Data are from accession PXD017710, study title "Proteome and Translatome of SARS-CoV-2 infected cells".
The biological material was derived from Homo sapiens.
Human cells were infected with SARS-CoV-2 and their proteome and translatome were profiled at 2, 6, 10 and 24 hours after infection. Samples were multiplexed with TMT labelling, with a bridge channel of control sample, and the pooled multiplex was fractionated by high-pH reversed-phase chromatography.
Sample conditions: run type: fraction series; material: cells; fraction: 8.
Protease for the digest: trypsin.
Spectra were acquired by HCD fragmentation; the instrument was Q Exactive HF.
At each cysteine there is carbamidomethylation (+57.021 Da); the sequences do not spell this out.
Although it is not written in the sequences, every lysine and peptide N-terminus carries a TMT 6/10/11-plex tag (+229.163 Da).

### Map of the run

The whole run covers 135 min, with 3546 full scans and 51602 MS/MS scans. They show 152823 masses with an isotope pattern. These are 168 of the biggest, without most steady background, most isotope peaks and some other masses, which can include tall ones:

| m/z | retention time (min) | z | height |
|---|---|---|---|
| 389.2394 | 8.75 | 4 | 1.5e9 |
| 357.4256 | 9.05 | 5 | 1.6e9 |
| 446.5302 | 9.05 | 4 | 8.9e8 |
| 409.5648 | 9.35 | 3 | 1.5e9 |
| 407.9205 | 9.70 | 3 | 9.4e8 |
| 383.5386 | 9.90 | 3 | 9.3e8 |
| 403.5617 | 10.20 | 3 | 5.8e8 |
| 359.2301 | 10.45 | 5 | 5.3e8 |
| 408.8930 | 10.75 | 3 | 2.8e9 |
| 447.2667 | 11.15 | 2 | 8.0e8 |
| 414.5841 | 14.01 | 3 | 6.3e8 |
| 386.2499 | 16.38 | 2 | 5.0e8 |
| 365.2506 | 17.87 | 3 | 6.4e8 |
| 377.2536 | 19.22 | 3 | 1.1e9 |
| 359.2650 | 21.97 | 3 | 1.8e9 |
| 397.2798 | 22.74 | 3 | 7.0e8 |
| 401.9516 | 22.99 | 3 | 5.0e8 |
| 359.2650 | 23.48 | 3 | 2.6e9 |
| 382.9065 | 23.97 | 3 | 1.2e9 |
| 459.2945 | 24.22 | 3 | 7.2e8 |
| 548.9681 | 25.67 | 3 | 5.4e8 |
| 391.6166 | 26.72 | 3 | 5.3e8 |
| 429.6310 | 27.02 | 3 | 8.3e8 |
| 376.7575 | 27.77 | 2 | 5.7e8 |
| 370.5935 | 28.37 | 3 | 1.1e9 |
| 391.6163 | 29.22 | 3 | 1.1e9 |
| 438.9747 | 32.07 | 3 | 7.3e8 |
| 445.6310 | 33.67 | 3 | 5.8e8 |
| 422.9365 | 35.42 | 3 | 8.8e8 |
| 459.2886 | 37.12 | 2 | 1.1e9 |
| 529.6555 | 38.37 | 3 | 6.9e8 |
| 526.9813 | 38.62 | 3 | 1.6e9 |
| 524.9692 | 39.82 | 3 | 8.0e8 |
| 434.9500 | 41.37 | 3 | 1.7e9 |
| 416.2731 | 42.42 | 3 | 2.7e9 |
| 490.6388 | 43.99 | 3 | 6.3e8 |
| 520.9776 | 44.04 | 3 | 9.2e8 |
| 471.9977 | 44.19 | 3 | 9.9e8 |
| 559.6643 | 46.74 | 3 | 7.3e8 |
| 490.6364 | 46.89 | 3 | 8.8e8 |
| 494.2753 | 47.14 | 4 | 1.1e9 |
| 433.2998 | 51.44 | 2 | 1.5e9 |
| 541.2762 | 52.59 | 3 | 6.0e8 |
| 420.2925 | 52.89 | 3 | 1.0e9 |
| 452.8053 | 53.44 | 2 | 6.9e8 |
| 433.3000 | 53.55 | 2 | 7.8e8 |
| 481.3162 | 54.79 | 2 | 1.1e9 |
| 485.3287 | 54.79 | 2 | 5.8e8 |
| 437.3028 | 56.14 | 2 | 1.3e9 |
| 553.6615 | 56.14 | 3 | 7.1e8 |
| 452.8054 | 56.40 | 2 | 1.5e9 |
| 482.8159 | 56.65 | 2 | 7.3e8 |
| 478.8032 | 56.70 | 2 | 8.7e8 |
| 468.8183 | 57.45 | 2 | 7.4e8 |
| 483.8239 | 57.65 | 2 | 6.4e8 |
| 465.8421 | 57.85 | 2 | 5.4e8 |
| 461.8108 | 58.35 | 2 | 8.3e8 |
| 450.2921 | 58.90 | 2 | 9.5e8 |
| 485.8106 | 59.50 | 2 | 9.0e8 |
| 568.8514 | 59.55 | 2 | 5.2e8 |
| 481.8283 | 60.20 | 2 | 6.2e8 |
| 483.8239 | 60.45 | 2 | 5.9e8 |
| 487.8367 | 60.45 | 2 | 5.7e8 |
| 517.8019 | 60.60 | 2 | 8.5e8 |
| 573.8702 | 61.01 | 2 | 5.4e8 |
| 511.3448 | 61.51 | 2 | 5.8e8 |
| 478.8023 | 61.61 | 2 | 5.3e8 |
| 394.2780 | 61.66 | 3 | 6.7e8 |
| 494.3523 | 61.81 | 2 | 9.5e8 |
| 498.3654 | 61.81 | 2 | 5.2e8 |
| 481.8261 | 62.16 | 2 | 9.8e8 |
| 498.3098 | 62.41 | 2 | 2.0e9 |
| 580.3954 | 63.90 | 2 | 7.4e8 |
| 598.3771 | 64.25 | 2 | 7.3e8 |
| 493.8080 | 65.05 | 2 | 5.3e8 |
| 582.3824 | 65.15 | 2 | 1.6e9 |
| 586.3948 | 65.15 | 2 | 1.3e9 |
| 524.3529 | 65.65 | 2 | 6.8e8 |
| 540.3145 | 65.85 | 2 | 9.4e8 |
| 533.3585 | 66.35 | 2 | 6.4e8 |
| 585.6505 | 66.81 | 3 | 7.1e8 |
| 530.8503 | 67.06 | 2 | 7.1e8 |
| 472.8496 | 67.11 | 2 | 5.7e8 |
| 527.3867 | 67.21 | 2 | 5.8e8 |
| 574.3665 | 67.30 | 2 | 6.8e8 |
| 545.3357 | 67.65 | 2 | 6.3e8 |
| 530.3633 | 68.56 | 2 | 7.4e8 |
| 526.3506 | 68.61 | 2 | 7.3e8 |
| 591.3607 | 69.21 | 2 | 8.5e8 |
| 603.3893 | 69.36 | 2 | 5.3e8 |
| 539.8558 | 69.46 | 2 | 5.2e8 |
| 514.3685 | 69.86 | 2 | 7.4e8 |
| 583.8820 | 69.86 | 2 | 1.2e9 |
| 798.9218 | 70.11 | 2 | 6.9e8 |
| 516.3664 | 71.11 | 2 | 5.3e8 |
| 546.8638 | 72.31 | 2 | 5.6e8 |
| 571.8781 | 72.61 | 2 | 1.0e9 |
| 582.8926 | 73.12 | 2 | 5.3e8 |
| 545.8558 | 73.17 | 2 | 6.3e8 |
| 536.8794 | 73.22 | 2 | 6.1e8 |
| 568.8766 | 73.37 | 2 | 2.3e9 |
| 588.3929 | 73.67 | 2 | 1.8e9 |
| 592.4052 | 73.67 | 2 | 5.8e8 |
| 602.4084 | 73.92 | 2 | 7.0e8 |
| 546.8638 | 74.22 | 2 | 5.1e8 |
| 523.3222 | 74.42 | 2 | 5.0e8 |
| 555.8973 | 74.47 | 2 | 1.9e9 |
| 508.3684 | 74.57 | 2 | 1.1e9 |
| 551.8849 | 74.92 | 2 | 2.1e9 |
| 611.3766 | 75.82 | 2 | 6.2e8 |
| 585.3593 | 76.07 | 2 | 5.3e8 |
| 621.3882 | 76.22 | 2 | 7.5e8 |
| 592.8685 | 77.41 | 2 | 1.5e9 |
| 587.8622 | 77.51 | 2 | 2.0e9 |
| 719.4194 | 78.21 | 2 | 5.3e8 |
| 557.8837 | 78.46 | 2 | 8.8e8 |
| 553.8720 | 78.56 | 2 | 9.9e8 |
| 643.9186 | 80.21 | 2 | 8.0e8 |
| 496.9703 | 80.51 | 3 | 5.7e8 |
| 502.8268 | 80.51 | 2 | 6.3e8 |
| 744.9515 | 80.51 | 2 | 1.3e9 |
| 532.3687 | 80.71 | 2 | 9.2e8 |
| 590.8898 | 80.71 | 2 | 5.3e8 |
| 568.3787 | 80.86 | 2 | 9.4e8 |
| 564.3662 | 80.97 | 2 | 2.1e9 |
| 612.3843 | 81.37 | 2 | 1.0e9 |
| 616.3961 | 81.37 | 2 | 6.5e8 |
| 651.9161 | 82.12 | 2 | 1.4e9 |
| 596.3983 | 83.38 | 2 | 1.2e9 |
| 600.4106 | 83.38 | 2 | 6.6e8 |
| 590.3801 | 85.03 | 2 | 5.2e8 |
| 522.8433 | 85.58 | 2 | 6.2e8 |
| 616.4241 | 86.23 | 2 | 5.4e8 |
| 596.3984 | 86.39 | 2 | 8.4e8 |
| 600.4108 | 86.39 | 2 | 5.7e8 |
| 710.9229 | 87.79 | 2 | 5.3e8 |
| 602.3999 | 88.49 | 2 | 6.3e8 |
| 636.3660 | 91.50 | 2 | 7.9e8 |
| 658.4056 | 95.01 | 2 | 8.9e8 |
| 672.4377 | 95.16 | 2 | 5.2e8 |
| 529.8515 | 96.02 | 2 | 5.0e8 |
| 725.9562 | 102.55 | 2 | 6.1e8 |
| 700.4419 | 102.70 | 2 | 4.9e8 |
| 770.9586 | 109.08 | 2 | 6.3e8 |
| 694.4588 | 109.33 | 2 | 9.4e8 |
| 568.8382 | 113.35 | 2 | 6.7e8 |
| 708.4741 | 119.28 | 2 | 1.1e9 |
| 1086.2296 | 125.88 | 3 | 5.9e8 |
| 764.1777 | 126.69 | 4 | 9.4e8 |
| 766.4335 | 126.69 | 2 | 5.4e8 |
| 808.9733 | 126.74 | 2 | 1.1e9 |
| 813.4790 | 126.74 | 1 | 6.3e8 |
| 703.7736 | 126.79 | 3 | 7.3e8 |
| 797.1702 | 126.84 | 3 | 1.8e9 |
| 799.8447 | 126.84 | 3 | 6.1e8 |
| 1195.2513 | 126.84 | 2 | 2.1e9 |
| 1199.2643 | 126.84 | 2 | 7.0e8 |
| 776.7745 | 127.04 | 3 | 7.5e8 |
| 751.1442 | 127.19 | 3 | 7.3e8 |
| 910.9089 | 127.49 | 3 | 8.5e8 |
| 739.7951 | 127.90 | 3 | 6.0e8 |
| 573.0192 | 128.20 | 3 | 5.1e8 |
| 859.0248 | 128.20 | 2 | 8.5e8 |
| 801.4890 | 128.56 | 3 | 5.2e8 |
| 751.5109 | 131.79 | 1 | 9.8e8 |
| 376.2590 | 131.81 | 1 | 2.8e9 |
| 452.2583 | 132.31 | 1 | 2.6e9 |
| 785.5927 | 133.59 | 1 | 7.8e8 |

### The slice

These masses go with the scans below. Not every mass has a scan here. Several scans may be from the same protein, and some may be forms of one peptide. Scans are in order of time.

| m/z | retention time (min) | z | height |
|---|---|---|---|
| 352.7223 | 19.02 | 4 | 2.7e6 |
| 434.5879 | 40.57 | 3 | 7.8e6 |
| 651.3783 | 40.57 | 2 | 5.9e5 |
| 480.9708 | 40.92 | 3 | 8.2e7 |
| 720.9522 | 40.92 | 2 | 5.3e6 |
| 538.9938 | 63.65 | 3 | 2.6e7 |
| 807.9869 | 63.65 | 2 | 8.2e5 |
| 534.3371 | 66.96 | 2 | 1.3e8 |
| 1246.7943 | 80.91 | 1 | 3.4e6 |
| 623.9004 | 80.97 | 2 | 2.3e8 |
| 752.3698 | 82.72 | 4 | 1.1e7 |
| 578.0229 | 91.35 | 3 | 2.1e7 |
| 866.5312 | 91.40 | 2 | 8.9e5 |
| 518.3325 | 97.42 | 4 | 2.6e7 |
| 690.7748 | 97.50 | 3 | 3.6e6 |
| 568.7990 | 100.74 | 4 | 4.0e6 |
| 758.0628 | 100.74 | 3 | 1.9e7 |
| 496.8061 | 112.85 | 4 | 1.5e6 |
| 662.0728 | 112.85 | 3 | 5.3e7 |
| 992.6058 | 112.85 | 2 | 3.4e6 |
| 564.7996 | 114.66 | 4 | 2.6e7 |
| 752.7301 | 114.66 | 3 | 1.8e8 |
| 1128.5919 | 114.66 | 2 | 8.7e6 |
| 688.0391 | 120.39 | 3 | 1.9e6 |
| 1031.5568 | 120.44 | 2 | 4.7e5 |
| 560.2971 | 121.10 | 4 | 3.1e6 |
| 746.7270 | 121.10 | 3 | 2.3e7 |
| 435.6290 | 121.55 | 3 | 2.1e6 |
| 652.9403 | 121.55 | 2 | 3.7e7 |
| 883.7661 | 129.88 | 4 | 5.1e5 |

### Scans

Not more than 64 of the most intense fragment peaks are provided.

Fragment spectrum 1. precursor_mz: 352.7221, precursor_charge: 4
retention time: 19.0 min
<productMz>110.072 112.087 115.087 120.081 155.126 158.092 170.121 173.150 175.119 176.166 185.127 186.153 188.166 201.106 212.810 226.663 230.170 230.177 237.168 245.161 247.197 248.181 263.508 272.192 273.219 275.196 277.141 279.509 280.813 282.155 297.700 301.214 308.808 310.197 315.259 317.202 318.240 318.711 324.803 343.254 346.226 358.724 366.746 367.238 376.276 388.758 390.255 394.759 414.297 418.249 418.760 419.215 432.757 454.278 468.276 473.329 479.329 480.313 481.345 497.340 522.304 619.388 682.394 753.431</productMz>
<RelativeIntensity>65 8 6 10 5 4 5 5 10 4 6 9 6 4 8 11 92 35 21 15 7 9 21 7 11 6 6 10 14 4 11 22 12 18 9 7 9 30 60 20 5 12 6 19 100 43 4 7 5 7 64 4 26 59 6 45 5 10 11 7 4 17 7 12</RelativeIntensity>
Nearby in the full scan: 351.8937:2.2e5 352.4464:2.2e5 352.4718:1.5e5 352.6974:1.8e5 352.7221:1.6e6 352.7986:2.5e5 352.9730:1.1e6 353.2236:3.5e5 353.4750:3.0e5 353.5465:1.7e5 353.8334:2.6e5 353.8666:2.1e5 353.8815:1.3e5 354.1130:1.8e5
Peak assignments: Imm-H 110.072, Imm-R-NH3 112.087, b3+++ 212.810, whole tag 230.170, y2++ 237.168, b4+++ 245.161, a1+ 315.259, b3++ 318.711, b1+ 343.254, b4-NH3++ 358.724, b4++ 367.238, y1+ 376.276, b5++ 432.757, b6++ 468.276, y2+ 473.329, b2+ 480.313, b3-NH3+ 619.388
Best candidate: IHRPMAPK [0.99]
From: CUE domain-containing protein 2 (CUEDC2, Q9H467)

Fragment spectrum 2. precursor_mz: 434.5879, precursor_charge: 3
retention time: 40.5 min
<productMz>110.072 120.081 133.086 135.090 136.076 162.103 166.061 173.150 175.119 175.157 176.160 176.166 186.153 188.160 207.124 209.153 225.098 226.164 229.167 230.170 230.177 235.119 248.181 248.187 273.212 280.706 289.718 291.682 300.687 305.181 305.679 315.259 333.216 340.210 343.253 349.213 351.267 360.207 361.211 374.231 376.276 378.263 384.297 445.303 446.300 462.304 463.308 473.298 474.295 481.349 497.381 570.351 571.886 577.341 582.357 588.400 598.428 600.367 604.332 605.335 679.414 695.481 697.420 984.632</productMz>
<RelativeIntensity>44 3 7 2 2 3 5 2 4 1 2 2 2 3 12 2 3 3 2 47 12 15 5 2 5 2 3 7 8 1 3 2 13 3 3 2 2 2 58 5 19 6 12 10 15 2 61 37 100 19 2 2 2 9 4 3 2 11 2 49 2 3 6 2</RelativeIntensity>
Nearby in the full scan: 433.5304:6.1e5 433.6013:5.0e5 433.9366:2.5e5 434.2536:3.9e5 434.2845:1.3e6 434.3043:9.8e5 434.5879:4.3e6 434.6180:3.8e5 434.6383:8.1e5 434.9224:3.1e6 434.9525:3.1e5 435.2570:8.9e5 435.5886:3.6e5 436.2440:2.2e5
Peak assignments: Imm-H 110.072, int PH-CO 207.124, int HS 225.098, whole tag 230.170, int PH 235.119, y3-H2O++ 291.682, y3++ 300.687, a1+ 333.216, y4-H2O++ 340.210, y4++ 349.213, b1+ 361.211, y1+ 376.276, a2+ 446.300, y2+ 463.308, b2+ 474.295, a3+ 577.341, y3-H2O+ 582.357, y3+ 600.367, b3+ 605.335, y4-H2O+ 679.414, y4+ 697.420
Best candidate: MLMPHSK [0.99]
From: Ribosome biogenesis protein BRX1 homolog (BRIX1, Q8TDN6)

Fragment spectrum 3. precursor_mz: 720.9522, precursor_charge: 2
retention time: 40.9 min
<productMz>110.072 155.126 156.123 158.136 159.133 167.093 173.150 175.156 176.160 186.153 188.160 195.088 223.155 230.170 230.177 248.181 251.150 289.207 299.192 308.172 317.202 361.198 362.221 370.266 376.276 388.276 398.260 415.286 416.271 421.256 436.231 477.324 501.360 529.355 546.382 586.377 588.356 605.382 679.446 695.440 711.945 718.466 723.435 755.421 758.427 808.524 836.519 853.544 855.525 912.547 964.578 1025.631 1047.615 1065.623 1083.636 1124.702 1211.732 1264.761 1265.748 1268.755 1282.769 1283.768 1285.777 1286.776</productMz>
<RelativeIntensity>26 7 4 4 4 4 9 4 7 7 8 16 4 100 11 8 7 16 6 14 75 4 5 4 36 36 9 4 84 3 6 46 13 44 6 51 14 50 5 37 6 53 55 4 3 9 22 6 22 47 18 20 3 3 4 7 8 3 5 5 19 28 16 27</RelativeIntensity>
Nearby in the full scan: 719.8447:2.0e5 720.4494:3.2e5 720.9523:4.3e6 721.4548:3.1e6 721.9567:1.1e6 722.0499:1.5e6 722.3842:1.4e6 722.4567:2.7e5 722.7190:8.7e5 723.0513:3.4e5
Peak assignments: Imm-H 110.072, int GH-CO 167.093, int GH 195.088, int HL-CO 223.155, whole tag 230.170, int HL 251.150, a1+ 289.207, int IGH 308.172, b1+ 317.202, b5++ 362.221, y1+ 376.276, a2+ 388.276, b2-H2O+ 398.260, b2+ 416.271, int IGHL 421.256, int GHLQ 436.231, y2+ 477.324, a3+ 501.360, b3+ 529.355, b4+ 586.377, y3-NH3+ 588.356, y3+ 605.382, a5+ 695.440, precursor-H2O++ 711.945, y4+ 718.466, b5+ 723.435, a6+ 808.524, b6+ 836.519, y5+ 855.525, y6+ 912.547, b7+ 964.578, y7+ 1025.631, b8-H2O+ 1047.615, b8+ 1065.623, y8+ 1124.702
Best candidate: SVIGHLQTK [0.99]
From: Isocitrate dehydrogenase [NAD] subunit beta, mitochondrial (IDH3B, O43837)

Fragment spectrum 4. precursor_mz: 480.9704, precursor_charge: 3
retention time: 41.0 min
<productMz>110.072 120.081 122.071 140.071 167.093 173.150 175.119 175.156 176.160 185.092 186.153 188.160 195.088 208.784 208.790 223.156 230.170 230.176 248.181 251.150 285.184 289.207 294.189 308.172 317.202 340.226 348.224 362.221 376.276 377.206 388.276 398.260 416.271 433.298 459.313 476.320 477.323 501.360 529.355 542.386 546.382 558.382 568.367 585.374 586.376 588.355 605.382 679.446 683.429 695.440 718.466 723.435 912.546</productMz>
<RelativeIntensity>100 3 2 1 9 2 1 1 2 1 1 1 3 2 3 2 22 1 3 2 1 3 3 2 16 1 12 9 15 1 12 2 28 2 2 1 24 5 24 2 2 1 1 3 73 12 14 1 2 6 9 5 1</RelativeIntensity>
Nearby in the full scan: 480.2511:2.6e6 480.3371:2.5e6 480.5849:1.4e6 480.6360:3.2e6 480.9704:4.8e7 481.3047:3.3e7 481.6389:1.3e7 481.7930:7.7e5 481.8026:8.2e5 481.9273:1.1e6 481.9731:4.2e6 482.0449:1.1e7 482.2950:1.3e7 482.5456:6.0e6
Same neutral mass as scan 3, at another charge and at about the same time. Recurring here: that scan's b4+, b5+, b5++, y1+, y2+, y3+, y4+ and y6+.
Peak assignments: Imm-H 110.072, int GH-CO 167.093, int GH 195.088, int HL-CO 223.156, whole tag 230.170, int HL 251.150, a1+ 289.207, y3-H2O++ 294.189, int IGH 308.172, b1+ 317.202, b5++ 362.221, y1+ 376.276, a2+ 388.276, b2-H2O+ 398.260, b2+ 416.271, y2-H2O+ 459.313, y2+ 477.323, a3+ 501.360, b3+ 529.355, a4+ 558.382, b4-H2O+ 568.367, b4+ 586.376, y3-NH3+ 588.355, y3+ 605.382, a5+ 695.440, y4+ 718.466, b5+ 723.435, y6+ 912.546
Best candidate: SVIGHLQTK [0.99]
From: Isocitrate dehydrogenase [NAD] subunit beta, mitochondrial (IDH3B, O43837)

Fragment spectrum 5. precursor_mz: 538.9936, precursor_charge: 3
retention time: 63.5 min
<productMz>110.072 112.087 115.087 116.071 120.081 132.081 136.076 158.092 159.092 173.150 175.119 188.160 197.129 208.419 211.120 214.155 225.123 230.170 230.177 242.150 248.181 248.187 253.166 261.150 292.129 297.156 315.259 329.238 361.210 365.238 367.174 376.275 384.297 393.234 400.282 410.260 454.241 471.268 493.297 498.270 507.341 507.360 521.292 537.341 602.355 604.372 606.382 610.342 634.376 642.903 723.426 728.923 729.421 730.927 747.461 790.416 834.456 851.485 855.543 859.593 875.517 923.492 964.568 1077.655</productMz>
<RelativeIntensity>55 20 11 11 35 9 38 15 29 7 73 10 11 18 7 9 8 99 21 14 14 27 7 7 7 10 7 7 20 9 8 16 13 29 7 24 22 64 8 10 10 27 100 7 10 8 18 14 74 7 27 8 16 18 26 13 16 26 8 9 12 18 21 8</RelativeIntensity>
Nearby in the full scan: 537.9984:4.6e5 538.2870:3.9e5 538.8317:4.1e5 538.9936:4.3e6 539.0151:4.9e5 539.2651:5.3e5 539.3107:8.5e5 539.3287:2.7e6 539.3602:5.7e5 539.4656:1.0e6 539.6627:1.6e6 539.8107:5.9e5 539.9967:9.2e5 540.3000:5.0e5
Peak assignments: Imm-R-NH3 112.087, Imm-Y 136.076, y1-NH3+ 158.092, y1+ 175.119, int QL-CO 214.155, whole tag 230.170, int QL 242.150, int PAQ 297.156, a1+ 365.238, b1+ 393.234, y4-NH3+ 454.241, y4+ 471.268, a2+ 493.297, b2+ 521.292, a3+ 606.382, y5-NH3+ 610.342, b3+ 634.376, y6-NH3+ 723.426, b4+ 747.461, y7-NH3+ 851.485, b5+ 875.517, y8-NH3+ 964.568, y9-NH3+ 1077.655
Best candidate: YQLLQLRPAQR [0.99]
From: N-alpha-acetyltransferase 15, NatA auxiliary subunit (NAA15, Q9BXJ9)

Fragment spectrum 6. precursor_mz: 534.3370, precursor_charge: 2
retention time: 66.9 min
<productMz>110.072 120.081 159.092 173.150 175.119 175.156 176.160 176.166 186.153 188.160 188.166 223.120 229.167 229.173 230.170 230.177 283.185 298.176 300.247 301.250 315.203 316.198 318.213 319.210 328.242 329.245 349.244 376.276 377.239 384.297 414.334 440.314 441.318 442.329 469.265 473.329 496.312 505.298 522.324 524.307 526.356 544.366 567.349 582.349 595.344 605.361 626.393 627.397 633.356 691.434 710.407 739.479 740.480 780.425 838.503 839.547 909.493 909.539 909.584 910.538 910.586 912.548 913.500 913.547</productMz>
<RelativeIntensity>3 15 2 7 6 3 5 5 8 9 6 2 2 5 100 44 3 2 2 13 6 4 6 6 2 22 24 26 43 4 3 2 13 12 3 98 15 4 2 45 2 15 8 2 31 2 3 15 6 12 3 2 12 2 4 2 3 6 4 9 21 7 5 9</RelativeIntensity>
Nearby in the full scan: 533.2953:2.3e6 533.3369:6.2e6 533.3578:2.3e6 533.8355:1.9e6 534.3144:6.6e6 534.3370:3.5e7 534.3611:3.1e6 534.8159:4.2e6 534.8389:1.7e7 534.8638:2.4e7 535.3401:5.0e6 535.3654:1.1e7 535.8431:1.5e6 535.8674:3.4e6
Peak assignments: no ion series assigned
Best candidate: unknown

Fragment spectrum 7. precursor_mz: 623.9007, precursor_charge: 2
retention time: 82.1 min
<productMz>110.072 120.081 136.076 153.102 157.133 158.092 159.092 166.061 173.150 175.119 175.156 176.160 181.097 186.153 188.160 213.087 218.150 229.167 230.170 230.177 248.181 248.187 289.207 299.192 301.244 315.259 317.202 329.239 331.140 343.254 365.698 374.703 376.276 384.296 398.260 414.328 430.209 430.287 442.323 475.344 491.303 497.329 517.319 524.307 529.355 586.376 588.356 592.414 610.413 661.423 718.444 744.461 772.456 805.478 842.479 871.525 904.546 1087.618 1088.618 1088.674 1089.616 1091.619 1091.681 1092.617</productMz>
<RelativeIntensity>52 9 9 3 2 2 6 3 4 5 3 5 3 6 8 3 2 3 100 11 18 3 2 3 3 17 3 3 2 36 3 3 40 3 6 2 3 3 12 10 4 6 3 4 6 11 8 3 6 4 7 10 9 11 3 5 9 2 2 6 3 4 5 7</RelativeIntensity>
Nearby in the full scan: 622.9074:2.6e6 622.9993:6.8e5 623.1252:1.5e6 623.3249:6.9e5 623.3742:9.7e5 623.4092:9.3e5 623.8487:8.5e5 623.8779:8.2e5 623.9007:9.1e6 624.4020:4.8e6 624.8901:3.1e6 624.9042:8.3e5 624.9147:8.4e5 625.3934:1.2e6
Peak assignments: Imm-W 159.092, whole tag 230.170, a1+ 315.259, int SGW 331.140, b1+ 343.254, y1+ 376.276, a2+ 414.328, int VSGW 430.209, b2+ 442.323, y2+ 475.344, b3+ 529.355, b4+ 586.376, y3+ 661.423, y4+ 718.444, a5+ 744.461, b5+ 772.456, y5+ 805.478, b6+ 871.525, y6+ 904.546
Best candidate: LVSGWVK [0.99]
From: Isocitrate dehydrogenase [NADP] cytoplasmic (IDH1, O75874)

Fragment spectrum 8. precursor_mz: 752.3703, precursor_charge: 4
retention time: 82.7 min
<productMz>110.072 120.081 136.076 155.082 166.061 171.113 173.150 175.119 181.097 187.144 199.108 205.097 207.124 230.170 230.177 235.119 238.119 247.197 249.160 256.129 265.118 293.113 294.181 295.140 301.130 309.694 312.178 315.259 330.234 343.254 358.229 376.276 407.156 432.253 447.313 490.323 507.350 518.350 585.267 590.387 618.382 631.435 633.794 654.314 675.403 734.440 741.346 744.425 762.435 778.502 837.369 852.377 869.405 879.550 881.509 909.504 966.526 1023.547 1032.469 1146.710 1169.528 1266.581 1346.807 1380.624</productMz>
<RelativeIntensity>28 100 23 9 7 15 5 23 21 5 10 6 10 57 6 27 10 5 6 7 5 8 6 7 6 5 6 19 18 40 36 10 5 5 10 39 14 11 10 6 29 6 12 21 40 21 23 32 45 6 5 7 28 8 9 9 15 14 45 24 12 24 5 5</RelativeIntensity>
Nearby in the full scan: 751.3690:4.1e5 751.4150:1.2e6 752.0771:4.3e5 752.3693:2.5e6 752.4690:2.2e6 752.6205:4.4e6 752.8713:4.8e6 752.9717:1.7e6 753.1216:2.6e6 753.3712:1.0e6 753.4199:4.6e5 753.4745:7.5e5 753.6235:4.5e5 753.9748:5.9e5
Peak assignments: Imm-H 110.072, Imm-F 120.081, Imm-Y 136.076, int GP 155.082, int PT-CO 171.113, y1+ 175.119, int PT-H2O 181.097, int PT 199.108, int FG 205.097, int PH-CO 207.124, whole tag 230.170, int PH 235.119, int GPT-H2O 238.119, int GPT 256.129, int YE-CO 265.118, int YE 293.113, int HY 301.130, y2+ 312.178, a1+ 315.259, b1+ 343.254, int YEN 407.156, b2+ 490.323, y9++ 585.267, a3+ 590.387, b3+ 618.382, y10++ 633.794, y5+ 654.314, b4+ 675.403, a5+ 734.440, y6+ 741.346, b5-H2O+ 744.425, b5+ 762.435, y7-NH3+ 852.377, y7+ 869.405, a6+ 881.509, b6+ 909.504, b7+ 966.526, b8+ 1023.547, y8+ 1032.469, y9+ 1169.528, y10+ 1266.581, y11+ 1380.624
Best candidate: IFQGSFGGPTLYENPHYQSPNMHR [0.99]
From: Ribosome biogenesis protein BRX1 homolog (BRIX1, Q8TDN6)

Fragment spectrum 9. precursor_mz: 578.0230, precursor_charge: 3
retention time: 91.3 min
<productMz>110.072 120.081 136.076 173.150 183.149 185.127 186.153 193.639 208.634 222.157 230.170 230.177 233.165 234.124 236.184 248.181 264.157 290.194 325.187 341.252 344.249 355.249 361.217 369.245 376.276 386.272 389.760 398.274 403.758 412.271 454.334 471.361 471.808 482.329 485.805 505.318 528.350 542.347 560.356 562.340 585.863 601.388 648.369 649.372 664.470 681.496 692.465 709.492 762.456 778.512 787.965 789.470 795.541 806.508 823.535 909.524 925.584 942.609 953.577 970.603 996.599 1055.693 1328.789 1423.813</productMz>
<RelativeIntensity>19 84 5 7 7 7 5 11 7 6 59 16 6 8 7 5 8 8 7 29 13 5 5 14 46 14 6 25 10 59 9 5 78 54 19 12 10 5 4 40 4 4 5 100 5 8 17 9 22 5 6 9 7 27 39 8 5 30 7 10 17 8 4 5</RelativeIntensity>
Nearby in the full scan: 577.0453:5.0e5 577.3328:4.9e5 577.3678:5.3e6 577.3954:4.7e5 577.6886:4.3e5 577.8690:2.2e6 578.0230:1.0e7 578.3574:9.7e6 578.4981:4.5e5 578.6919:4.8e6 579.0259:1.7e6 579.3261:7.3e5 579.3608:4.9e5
Peak assignments: Imm-F 120.081, b1++ 193.639, whole tag 230.170, b3-NH3++ 290.194, y4++ 325.187, b4++ 355.249, y1+ 376.276, b1+ 386.272, b5-NH3++ 403.758, b5++ 412.271, a2+ 471.361, b2-NH3+ 482.329, b6++ 485.805, y2+ 505.318, b7++ 542.347, y3+ 562.340, b8++ 585.863, y4+ 649.372, a4+ 681.496, b4-NH3+ 692.465, b4+ 709.492, y5+ 762.456, a5+ 795.541, b5-NH3+ 806.508, b5+ 823.535, y6+ 909.524, a6+ 942.609, b6-NH3+ 953.577, b6+ 970.603
Best candidate: RLPLNFLSGEK [0.99]
From: N-alpha-acetyltransferase 15, NatA auxiliary subunit (NAA15, Q9BXJ9)

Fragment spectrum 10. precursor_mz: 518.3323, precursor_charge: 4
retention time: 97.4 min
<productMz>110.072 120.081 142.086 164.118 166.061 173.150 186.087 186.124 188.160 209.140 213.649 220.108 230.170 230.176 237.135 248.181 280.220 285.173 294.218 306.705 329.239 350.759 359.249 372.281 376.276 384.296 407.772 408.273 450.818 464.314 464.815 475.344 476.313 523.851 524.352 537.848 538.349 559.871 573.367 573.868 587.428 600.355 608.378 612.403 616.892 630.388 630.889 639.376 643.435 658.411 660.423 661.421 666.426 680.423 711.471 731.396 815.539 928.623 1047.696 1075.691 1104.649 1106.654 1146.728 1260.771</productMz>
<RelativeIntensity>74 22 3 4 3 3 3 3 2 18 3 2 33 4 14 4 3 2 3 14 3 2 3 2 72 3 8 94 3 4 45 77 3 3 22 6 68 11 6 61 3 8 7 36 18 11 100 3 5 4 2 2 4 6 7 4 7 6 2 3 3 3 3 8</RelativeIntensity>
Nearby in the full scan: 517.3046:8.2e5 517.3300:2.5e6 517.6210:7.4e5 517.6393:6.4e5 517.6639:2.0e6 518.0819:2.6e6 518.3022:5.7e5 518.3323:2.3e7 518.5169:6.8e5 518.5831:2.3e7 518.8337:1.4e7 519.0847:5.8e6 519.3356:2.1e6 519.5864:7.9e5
Peak assignments: Imm-H 110.072, Imm-F 120.081, int AN 186.087, int VH-CO 209.140, whole tag 230.170, int VH 237.135, b1++ 294.218, y3++ 306.705, b2++ 350.759, y1-NH3+ 359.249, y1+ 376.276, b3++ 408.273, b4++ 464.815, y2+ 475.344, b5++ 538.349, b6++ 573.868, b1+ 587.428, y3+ 612.403, b7++ 630.889, b8++ 680.423, y4+ 711.471, b3+ 815.539, b4+ 928.623, a5+ 1047.696, b5+ 1075.691, b6+ 1146.728, b7+ 1260.771
Best candidate: KLDLFANVVHVK [0.99]
From: Isocitrate dehydrogenase [NAD] subunit beta, mitochondrial (IDH3B, O43837)

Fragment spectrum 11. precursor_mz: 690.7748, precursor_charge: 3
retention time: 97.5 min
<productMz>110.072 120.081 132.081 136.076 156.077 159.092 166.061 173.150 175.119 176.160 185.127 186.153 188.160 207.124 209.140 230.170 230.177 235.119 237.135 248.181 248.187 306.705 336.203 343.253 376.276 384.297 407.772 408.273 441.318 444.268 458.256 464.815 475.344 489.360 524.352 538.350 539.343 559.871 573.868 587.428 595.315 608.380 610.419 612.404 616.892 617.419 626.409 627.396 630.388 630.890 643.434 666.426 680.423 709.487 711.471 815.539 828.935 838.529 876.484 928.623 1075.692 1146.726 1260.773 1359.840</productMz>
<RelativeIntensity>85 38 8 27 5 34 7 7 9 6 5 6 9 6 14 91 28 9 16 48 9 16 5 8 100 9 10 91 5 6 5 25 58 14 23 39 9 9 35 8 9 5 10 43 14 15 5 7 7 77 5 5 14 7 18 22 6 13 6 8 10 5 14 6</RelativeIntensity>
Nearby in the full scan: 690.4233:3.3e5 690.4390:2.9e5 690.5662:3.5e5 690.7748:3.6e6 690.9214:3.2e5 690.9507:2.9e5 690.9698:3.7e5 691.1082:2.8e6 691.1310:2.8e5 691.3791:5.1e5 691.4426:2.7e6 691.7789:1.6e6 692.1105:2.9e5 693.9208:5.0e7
The same neutral mass as scan 10, at another charge and at about the same time. Shared peaks include scan 10's b7+, b7++, b8++, y1+, y2+, y3+, y3++ and y4+.
Peak assignments: Imm-H 110.072, Imm-F 120.081, int VH-CO 209.140, whole tag 230.170, int VH 237.135, y3++ 306.705, int VVH 336.203, y1+ 376.276, b3++ 408.273, b4++ 464.815, y2+ 475.344, b5++ 538.350, b6++ 573.868, b1+ 587.428, y3+ 612.404, b7++ 630.890, b8++ 680.423, y4+ 711.471, b3+ 815.539, b4+ 928.623, b5+ 1075.692, b6+ 1146.726, b7+ 1260.773, b8+ 1359.840
Best candidate: KLDLFANVVHVK [0.99]
From: Isocitrate dehydrogenase [NAD] subunit beta, mitochondrial (IDH3B, O43837)

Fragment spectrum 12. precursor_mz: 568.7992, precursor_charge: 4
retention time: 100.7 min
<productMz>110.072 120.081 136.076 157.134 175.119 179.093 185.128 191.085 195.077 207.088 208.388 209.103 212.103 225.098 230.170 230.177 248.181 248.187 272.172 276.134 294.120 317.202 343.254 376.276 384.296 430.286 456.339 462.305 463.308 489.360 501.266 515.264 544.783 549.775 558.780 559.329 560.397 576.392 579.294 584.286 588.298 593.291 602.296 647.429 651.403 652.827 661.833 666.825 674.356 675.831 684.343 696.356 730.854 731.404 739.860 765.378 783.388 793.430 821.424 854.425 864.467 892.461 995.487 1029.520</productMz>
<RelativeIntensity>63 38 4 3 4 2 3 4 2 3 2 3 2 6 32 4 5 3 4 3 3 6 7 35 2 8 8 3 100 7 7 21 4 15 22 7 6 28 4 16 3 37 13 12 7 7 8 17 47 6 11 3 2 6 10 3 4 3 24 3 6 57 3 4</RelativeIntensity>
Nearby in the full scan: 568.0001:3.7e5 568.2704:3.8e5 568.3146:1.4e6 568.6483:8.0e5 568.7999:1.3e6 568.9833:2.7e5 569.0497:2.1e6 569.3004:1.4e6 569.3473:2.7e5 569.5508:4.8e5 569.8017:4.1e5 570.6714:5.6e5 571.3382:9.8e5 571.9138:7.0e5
Peak assignments: Imm-H 110.072, Imm-F 120.081, int AL-CO 157.134, int AL 185.128, int HS-H2O 207.088, int AH 209.103, int HS 225.098, whole tag 230.170, int FQ 276.134, b1+ 317.202, y1+ 376.276, b2+ 430.286, y2+ 463.308, b7++ 515.264, b8-H2O++ 549.775, b8++ 558.780, b3+ 559.329, y3+ 576.392, b9-H2O++ 593.291, b9++ 602.296, y4+ 647.429, b10-H2O++ 666.825, b4+ 674.356, b10++ 675.831, b11-H2O++ 730.854, b11++ 739.860, a5+ 793.430, b5+ 821.424, a6+ 864.467, b6+ 892.461, b7+ 1029.520
Best candidate: SIEDFAHSSFQM(ox)ALSK [0.99]
From: Isocitrate dehydrogenase [NADP] cytoplasmic (IDH1, O75874)

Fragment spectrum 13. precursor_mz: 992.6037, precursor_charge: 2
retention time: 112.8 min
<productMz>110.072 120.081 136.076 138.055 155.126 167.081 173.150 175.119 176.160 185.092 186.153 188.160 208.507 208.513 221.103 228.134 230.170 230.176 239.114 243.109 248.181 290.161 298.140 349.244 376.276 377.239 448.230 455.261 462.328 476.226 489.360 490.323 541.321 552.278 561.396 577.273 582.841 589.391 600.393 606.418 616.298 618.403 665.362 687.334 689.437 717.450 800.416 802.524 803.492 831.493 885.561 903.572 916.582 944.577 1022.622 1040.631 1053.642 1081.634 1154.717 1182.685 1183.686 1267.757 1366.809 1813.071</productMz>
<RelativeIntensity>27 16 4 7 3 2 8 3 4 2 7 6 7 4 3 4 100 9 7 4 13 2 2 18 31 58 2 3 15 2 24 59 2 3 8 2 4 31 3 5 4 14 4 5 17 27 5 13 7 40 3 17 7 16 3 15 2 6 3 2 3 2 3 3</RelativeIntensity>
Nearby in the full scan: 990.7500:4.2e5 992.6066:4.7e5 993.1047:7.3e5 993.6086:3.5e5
Peak assignments: Imm-H 110.072, Imm-F 120.081, int HT-H2O 221.103, int VQ 228.134, whole tag 230.170, int HT 239.114, int QN 243.109, a1+ 349.244, y1+ 376.276, b1+ 377.239, int LVQN 455.261, a2+ 462.328, y2+ 489.360, b2+ 490.323, b7++ 541.321, a3+ 561.396, b8-H2O++ 582.841, b3+ 589.391, y3-H2O+ 600.393, y3+ 618.403, y4+ 689.437, b4+ 717.450, y5+ 802.524, a5+ 803.492, b5+ 831.493, y6-H2O+ 885.561, y6+ 903.572, a6+ 916.582, b6+ 944.577, y7-H2O+ 1022.622, y7+ 1040.631, a7+ 1053.642, b7+ 1081.634, b8+ 1182.685, b8+ 13C 1183.686, y9+ 1267.757, b10+ 1366.809
Best candidate: FLVQNIHTLAELK [0.99]
From: Ribosome biogenesis protein BRX1 homolog (BRIX1, Q8TDN6)

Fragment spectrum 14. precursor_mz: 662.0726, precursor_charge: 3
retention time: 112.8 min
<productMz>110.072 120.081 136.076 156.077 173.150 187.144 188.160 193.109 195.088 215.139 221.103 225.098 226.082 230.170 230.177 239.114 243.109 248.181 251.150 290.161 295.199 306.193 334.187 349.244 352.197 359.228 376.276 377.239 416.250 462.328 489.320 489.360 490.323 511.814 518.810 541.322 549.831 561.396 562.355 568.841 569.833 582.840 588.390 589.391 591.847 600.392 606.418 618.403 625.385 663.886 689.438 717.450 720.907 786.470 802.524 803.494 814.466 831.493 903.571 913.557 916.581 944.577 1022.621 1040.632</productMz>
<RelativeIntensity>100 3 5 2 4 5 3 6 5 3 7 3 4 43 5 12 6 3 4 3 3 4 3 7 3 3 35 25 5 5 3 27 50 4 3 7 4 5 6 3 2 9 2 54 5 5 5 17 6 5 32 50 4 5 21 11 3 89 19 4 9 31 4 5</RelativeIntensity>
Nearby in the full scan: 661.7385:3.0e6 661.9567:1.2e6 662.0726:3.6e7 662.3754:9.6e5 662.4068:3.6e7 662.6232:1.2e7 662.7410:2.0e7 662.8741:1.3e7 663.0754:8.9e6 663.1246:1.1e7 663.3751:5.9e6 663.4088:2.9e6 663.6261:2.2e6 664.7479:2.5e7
The same neutral mass as scan 13, at another charge and at about the same time. Shared peaks include scan 13's b7++, y1+, y2+, y3+, y4+, y5+, y6+ and y7+.
Peak assignments: Imm-H 110.072, Imm-F 120.081, int TL-CO 187.144, int TL 215.139, int HT-H2O 221.103, whole tag 230.170, int HT 239.114, int QN 243.109, int IH 251.150, int IHT-H2O 334.187, a1+ 349.244, int IHT 352.197, y1+ 376.276, b1+ 377.239, a2+ 462.328, y2+ 489.360, b2+ 490.323, y7-H2O++ 511.814, b7++ 541.322, a3+ 561.396, b8-H2O++ 582.840, b3+ 589.391, b8++ 591.847, y3-H2O+ 600.392, y3+ 618.403, y4+ 689.438, b4+ 717.450, y5+ 802.524, a5+ 803.494, b5-NH3+ 814.466, b5+ 831.493, y6+ 903.571, a6+ 916.581, b6+ 944.577, y7-H2O+ 1022.621, y7+ 1040.632
Best candidate: FLVQNIHTLAELK [0.99]
From: Ribosome biogenesis protein BRX1 homolog (BRIX1, Q8TDN6)

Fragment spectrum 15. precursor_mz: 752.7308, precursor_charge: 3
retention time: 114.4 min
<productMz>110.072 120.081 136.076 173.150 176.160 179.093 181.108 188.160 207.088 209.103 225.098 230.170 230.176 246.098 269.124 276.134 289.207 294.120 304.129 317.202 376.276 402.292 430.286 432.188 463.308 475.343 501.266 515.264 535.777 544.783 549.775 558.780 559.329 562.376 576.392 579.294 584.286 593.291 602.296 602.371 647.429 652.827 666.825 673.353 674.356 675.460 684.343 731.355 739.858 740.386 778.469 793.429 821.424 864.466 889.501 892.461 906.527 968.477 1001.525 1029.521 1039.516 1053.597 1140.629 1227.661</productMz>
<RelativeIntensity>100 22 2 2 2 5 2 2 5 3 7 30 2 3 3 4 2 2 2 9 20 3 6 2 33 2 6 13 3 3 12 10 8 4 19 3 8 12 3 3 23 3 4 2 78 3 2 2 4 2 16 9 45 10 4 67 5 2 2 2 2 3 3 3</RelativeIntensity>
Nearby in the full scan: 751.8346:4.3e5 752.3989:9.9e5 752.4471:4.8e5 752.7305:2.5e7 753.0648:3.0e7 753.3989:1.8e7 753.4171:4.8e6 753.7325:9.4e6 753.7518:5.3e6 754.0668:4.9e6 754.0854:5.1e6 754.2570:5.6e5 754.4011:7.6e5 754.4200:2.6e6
Relative to scan 12, the neutral mass is about 16.00 Da lighter. The peaks in common include scan 12's b7++, b8++, b9++, b11++, y1+, y2+, y3+ and y4+.
Peak assignments: Imm-H 110.072, Imm-F 120.081, int AH-CO 181.108, int HS-H2O 207.088, int AH 209.103, int HS 225.098, whole tag 230.170, int FQ 276.134, a1+ 289.207, b1+ 317.202, y1+ 376.276, a2+ 402.292, b2+ 430.286, y2+ 463.308, b7++ 515.264, b8-H2O++ 549.775, b8++ 558.780, b3+ 559.329, y3+ 576.392, b9-H2O++ 593.291, b9++ 602.296, y4+ 647.429, b10-H2O++ 666.825, b4+ 674.356, b11++ 739.858, y5+ 778.469, a5+ 793.429, b5+ 821.424, a6+ 864.466, y6-NH3+ 889.501, b6+ 892.461, y6+ 906.527, a7+ 1001.525, b7+ 1029.521, y7+ 1053.597, y8+ 1140.629, y9+ 1227.661
Best candidate: SIEDFAHSSFQMALSK [0.99]
From: Isocitrate dehydrogenase [NADP] cytoplasmic (IDH1, O75874)

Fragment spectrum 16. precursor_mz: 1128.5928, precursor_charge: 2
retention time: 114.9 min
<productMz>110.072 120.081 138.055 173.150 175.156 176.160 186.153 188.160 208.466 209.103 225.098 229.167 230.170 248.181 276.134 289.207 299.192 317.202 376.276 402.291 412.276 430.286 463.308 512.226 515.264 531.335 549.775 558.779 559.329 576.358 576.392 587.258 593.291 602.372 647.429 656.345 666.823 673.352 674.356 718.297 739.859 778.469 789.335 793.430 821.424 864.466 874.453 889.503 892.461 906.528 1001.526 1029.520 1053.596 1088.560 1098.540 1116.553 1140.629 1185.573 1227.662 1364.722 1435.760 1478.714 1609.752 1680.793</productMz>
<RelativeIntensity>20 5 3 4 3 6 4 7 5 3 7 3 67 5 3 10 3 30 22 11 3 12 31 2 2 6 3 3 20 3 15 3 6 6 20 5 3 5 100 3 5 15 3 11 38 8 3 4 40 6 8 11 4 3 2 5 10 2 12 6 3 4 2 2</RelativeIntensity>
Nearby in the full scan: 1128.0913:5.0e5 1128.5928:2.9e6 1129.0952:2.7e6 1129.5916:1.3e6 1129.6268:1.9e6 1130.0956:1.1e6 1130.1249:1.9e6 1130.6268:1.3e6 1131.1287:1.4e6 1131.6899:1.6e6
The same neutral mass as scan 15, at another charge and at about the same time. Recurring here: scan 15's y2+, y3+, y4+, y5+, y6+, y7+, y8+ and y9+.
Peak assignments: Imm-H 110.072, Imm-F 120.081, int AH 209.103, int HS 225.098, whole tag 230.170, int FQ 276.134, a1+ 289.207, b1+ 317.202, y1+ 376.276, a2+ 402.291, b2-H2O+ 412.276, b2+ 430.286, y2+ 463.308, a3+ 531.335, b8-H2O++ 549.775, b8++ 558.779, b3+ 559.329, y3+ 576.392, b9-H2O++ 593.291, y4+ 647.429, b4-H2O+ 656.345, b10-H2O++ 666.823, b4+ 674.356, b11++ 739.859, y5+ 778.469, a5+ 793.430, b5+ 821.424, a6+ 864.466, b6-H2O+ 874.453, y6-NH3+ 889.503, b6+ 892.461, y6+ 906.528, a7+ 1001.526, b7+ 1029.520, y7+ 1053.596, a8+ 1088.560, b8-H2O+ 1098.540, b8+ 1116.553, y8+ 1140.629, b9-H2O+ 1185.573, y9+ 1227.662, y10+ 1364.722, y11+ 1435.760, b11+ 1478.714, b12+ 1609.752, b13+ 1680.793
Best candidate: SIEDFAHSSFQMALSK [0.99]
From: Isocitrate dehydrogenase [NADP] cytoplasmic (IDH1, O75874)

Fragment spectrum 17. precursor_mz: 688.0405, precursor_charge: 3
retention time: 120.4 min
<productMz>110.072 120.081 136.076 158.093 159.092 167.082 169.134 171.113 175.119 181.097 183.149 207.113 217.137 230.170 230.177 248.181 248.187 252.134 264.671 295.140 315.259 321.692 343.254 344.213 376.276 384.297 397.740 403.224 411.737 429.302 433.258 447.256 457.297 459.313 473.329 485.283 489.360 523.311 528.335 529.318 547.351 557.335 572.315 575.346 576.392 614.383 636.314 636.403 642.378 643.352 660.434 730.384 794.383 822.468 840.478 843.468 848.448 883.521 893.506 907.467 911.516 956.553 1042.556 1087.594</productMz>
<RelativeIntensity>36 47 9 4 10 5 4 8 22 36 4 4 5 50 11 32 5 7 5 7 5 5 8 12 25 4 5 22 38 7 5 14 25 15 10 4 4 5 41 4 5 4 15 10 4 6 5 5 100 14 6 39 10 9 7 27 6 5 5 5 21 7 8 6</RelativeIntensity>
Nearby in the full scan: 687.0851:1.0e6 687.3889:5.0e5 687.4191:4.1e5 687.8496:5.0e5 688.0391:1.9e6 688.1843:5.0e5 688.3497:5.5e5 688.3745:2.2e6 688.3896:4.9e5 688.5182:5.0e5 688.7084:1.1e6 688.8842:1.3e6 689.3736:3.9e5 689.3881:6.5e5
Peak assignments: y1-NH3+ 158.093, y1+ 175.119, whole tag 230.170, b1+ 344.213, a2+ 429.302, b2+ 457.297, y4-CH4SO+ 485.283, b3+ 528.335, y5-CH4SO+ 572.315, a4+ 614.383, y5+ 636.314, b4+ 642.378, y6-CH4SO+ 643.352, y7-CH4SO+ 730.384, y7+ 794.383, b6-H2O+ 822.468, b6+ 840.478, y8-CH4SO+ 843.468, a7+ 883.521, b7-H2O+ 893.506, y8+ 907.467, b7+ 911.516, y9-CH4SO+ 956.553, b8+ 1042.556, y10-CH4SO+ 1087.594
Best candidate: NIANPTAMLLSASNM(ox)LR [0.99]
From: Isocitrate dehydrogenase [NAD] subunit beta, mitochondrial (IDH3B, O43837)

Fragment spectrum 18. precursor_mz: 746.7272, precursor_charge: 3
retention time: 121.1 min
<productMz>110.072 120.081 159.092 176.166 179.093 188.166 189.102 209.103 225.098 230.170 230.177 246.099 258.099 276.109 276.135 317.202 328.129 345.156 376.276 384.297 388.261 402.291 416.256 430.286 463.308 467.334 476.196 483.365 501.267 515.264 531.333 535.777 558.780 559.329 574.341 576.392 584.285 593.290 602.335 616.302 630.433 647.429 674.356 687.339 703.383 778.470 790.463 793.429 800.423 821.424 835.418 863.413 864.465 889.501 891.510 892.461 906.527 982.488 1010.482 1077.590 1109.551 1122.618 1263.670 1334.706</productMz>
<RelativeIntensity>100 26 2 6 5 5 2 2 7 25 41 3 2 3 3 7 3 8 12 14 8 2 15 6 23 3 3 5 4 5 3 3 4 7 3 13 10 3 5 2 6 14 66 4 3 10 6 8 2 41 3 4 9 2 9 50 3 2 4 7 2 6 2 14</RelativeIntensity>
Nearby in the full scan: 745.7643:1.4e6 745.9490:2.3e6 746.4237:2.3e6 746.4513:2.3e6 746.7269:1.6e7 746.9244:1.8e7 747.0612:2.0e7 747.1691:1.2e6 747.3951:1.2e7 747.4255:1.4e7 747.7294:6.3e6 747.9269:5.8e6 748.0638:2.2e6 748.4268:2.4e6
Compared with scan 15, this peptide measures about 18.01 Da lighter. The peaks in common include that scan's b7++, b8++, y1+, y2+, y3+, y4+, y5+ and y6+. Shifted by that mass, divided by the ion's charge: scan 15's b9++ to 593.290, y8+ to 1122.618.
Peak assignments: Imm-H 110.072, Imm-F 120.081, int AH 209.103, int HS 225.098, whole tag 230.170, int FQ 276.135, b1+ 317.202, int S(-h2o)FQ 345.156, y1+ 376.276, a2+ 402.291, b2+ 430.286, y2+ 463.308, int S(-h2o)FQM 476.196, b7++ 515.264, a3+ 531.333, b8++ 558.780, b3+ 559.329, y3+ 576.392, b9-H2O++ 584.285, b9++ 593.290, y4+ 647.429, b4+ 674.356, y5+ 778.470, a5+ 793.429, b5+ 821.424, a6+ 864.465, y6-NH3+ 889.501, b6+ 892.461, y6+ 906.527, y8+ 1122.618
Best candidate: SIEDFAHSS(-h2o)FQMALSK [0.90]
From: Isocitrate dehydrogenase [NADP] cytoplasmic (IDH1, O75874)

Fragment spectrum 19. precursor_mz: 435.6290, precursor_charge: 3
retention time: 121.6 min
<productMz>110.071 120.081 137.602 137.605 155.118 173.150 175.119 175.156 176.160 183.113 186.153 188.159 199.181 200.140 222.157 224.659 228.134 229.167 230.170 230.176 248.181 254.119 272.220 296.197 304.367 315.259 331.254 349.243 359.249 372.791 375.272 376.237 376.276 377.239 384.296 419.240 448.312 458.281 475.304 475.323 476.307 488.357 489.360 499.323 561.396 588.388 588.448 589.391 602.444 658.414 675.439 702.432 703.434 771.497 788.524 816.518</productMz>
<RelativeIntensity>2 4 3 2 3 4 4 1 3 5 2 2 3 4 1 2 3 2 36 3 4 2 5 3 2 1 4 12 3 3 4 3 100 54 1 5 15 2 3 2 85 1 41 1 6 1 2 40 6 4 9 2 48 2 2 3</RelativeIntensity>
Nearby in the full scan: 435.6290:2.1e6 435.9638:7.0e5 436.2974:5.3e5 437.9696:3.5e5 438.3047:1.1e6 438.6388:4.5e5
Peak assignments: Imm-F 120.081, int LN-CO 200.140, int LN 228.134, whole tag 230.170, a1+ 349.243, y1-NH3+ 359.249, y1+ 376.276, b1+ 377.239, a2+ 448.312, b2+ 476.307, y2+ 489.360, a3+ 561.396, b3+ 589.391, y3+ 602.444, a4+ 675.439, b4+ 703.434, a5+ 788.524, b5+ 816.518
Best candidate: FVLNLIK [0.99]
From: Ribosome biogenesis protein BRX1 homolog (BRIX1, Q8TDN6)

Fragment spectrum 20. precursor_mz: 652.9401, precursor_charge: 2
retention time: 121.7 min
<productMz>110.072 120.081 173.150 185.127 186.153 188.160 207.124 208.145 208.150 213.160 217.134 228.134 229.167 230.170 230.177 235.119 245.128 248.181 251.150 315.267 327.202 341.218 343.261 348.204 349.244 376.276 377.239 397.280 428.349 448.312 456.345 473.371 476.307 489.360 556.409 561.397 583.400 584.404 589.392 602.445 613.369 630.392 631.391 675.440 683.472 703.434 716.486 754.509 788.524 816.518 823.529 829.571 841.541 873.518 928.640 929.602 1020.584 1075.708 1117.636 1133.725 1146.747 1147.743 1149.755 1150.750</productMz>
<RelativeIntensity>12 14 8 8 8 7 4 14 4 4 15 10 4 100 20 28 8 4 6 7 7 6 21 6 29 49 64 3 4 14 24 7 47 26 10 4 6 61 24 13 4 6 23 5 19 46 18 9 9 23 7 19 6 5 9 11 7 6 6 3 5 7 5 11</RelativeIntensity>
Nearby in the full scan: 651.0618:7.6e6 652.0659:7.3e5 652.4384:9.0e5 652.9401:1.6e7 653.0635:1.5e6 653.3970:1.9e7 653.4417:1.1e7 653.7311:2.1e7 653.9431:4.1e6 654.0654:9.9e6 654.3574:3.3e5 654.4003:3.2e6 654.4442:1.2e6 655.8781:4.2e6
Same neutral mass as scan 19, at another charge and at about the same time. The peaks in common include that scan's b1+, b2+, b3+, b4+, b5+, y1+, y2+ and y3+.
Peak assignments: Imm-F 120.081, int VL 213.160, int LN 228.134, whole tag 230.170, int VLN 327.202, int LNL 341.218, a1+ 349.244, y1+ 376.276, b1+ 377.239, a2+ 448.312, b2+ 476.307, y2+ 489.360, a3+ 561.397, b3+ 589.392, y3+ 602.445, a4+ 675.440, b4+ 703.434, y4+ 716.486, a5+ 788.524, b5+ 816.518, y5+ 829.571, y6+ 928.640, b6+ 929.602
Best candidate: FVLNLIK [0.99]
From: Ribosome biogenesis protein BRX1 homolog (BRIX1, Q8TDN6)

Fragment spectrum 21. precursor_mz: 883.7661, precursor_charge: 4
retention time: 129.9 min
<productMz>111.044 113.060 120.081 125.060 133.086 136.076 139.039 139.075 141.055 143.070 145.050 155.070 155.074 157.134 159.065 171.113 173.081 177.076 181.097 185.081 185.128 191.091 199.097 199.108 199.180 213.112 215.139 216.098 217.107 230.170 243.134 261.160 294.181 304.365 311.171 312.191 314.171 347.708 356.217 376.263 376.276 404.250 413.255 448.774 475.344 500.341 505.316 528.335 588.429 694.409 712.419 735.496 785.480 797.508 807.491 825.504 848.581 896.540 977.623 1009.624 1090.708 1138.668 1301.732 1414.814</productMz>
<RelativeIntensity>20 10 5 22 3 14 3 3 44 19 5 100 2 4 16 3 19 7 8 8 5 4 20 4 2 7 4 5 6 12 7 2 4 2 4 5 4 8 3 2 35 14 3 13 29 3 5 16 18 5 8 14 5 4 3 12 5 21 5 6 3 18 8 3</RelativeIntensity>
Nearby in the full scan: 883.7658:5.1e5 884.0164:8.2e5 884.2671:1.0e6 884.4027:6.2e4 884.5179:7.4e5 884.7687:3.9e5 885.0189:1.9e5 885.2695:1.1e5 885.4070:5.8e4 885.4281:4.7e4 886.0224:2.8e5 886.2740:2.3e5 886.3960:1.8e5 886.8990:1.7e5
Peak assignments: Imm-F 120.081, Imm-Y 136.076, whole tag 230.170, int PTL-H2O 294.181, int PTL 312.191, int ALE 314.171, int LIE 356.217, y1+ 376.276, y2+ 475.344, a3+ 500.341, b3+ 528.335, y3+ 588.429, b5-H2O+ 694.409, b5+ 712.419, y4+ 735.496, a6+ 797.508, b6-H2O+ 807.491, b6+ 825.504, y5+ 848.581, b7+ 896.540, y6+ 977.623, b8+ 1009.624, y7+ 1090.708, b9+ 1138.668, b10+ 1301.732, b11+ 1414.814
Best candidate: IGQPSIALEYINTAIESTPTLIELFLVK [0.99]
From: N-alpha-acetyltransferase 15, NatA auxiliary subunit (NAA15, Q9BXJ9)

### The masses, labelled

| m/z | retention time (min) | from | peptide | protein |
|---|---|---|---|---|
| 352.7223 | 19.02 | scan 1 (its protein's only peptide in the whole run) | IHRPMAPK | CUEDC2 (rests on one peptide) |
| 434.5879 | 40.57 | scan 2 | MLMPHSK | BRIX1 |
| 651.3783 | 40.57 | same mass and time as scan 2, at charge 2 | MLMPHSK | BRIX1 |
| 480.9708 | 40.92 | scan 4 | SVIGHLQTK | IDH3B |
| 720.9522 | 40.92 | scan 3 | SVIGHLQTK | IDH3B |
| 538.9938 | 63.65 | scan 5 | YQLLQLRPAQR | NAA15 |
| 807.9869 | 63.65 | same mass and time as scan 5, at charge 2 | YQLLQLRPAQR | NAA15 |
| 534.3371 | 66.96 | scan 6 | unassigned | - |
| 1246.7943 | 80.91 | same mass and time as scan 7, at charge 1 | LVSGWVK | IDH1 |
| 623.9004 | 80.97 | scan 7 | LVSGWVK | IDH1 |
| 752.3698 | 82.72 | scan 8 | IFQGSFGGPTLYENPHYQSPNMHR | BRIX1 |
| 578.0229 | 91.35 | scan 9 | RLPLNFLSGEK | NAA15 |
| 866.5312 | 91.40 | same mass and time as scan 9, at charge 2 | RLPLNFLSGEK | NAA15 |
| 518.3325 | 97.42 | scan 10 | KLDLFANVVHVK | IDH3B |
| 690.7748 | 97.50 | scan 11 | KLDLFANVVHVK | IDH3B |
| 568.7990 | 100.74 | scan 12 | SIEDFAHSSFQM(ox)ALSK | IDH1 |
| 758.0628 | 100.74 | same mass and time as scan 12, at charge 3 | SIEDFAHSSFQM(ox)ALSK | IDH1 |
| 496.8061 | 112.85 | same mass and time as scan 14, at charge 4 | FLVQNIHTLAELK | BRIX1 |
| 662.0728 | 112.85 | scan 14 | FLVQNIHTLAELK | BRIX1 |
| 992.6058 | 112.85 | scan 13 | FLVQNIHTLAELK | BRIX1 |
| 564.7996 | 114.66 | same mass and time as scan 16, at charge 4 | SIEDFAHSSFQMALSK | IDH1 |
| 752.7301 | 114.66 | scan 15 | SIEDFAHSSFQMALSK | IDH1 |
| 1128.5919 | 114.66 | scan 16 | SIEDFAHSSFQMALSK | IDH1 |
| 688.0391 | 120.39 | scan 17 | NIANPTAMLLSASNM(ox)LR | IDH3B |
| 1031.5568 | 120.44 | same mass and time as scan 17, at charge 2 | NIANPTAMLLSASNM(ox)LR | IDH3B |
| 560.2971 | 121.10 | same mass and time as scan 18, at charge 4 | SIEDFAHSS(-h2o)FQMALSK | IDH1 |
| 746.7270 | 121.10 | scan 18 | SIEDFAHSS(-h2o)FQMALSK | IDH1 |
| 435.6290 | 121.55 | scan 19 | FVLNLIK | BRIX1 |
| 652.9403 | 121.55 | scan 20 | FVLNLIK | BRIX1 |
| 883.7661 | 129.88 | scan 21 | IGQPSIALEYINTAIESTPTLIELFLVK | NAA15 |

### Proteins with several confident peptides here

- Scans 2, 8, 13, 14, 19 and 20: 4 peptides of Ribosome biogenesis protein BRX1 homolog (BRIX1, Q8TDN6). These scans cover residues 83-89, 141-153 and 236-266 of its 353 residues.
- Scans 3, 4, 10, 11 and 17: 3 peptides of Isocitrate dehydrogenase [NAD] subunit beta, mitochondrial (IDH3B, O43837). These scans cover residues 135-146, 318-334 and 375-383 of its 385 residues.
- Scans 5, 9 and 21: 3 peptides of N-alpha-acetyltransferase 15, NatA auxiliary subunit (NAA15, Q9BXJ9). These scans cover residues 138-148, 295-305 and 387-414 of its 866 residues.
- Scans 7, 12, 15, 16 and 18: 2 peptides of Isocitrate dehydrogenase [NADP] cytoplasmic (IDH1, O75874). These scans cover residues 120-126 and 188-203 of its 414 residues.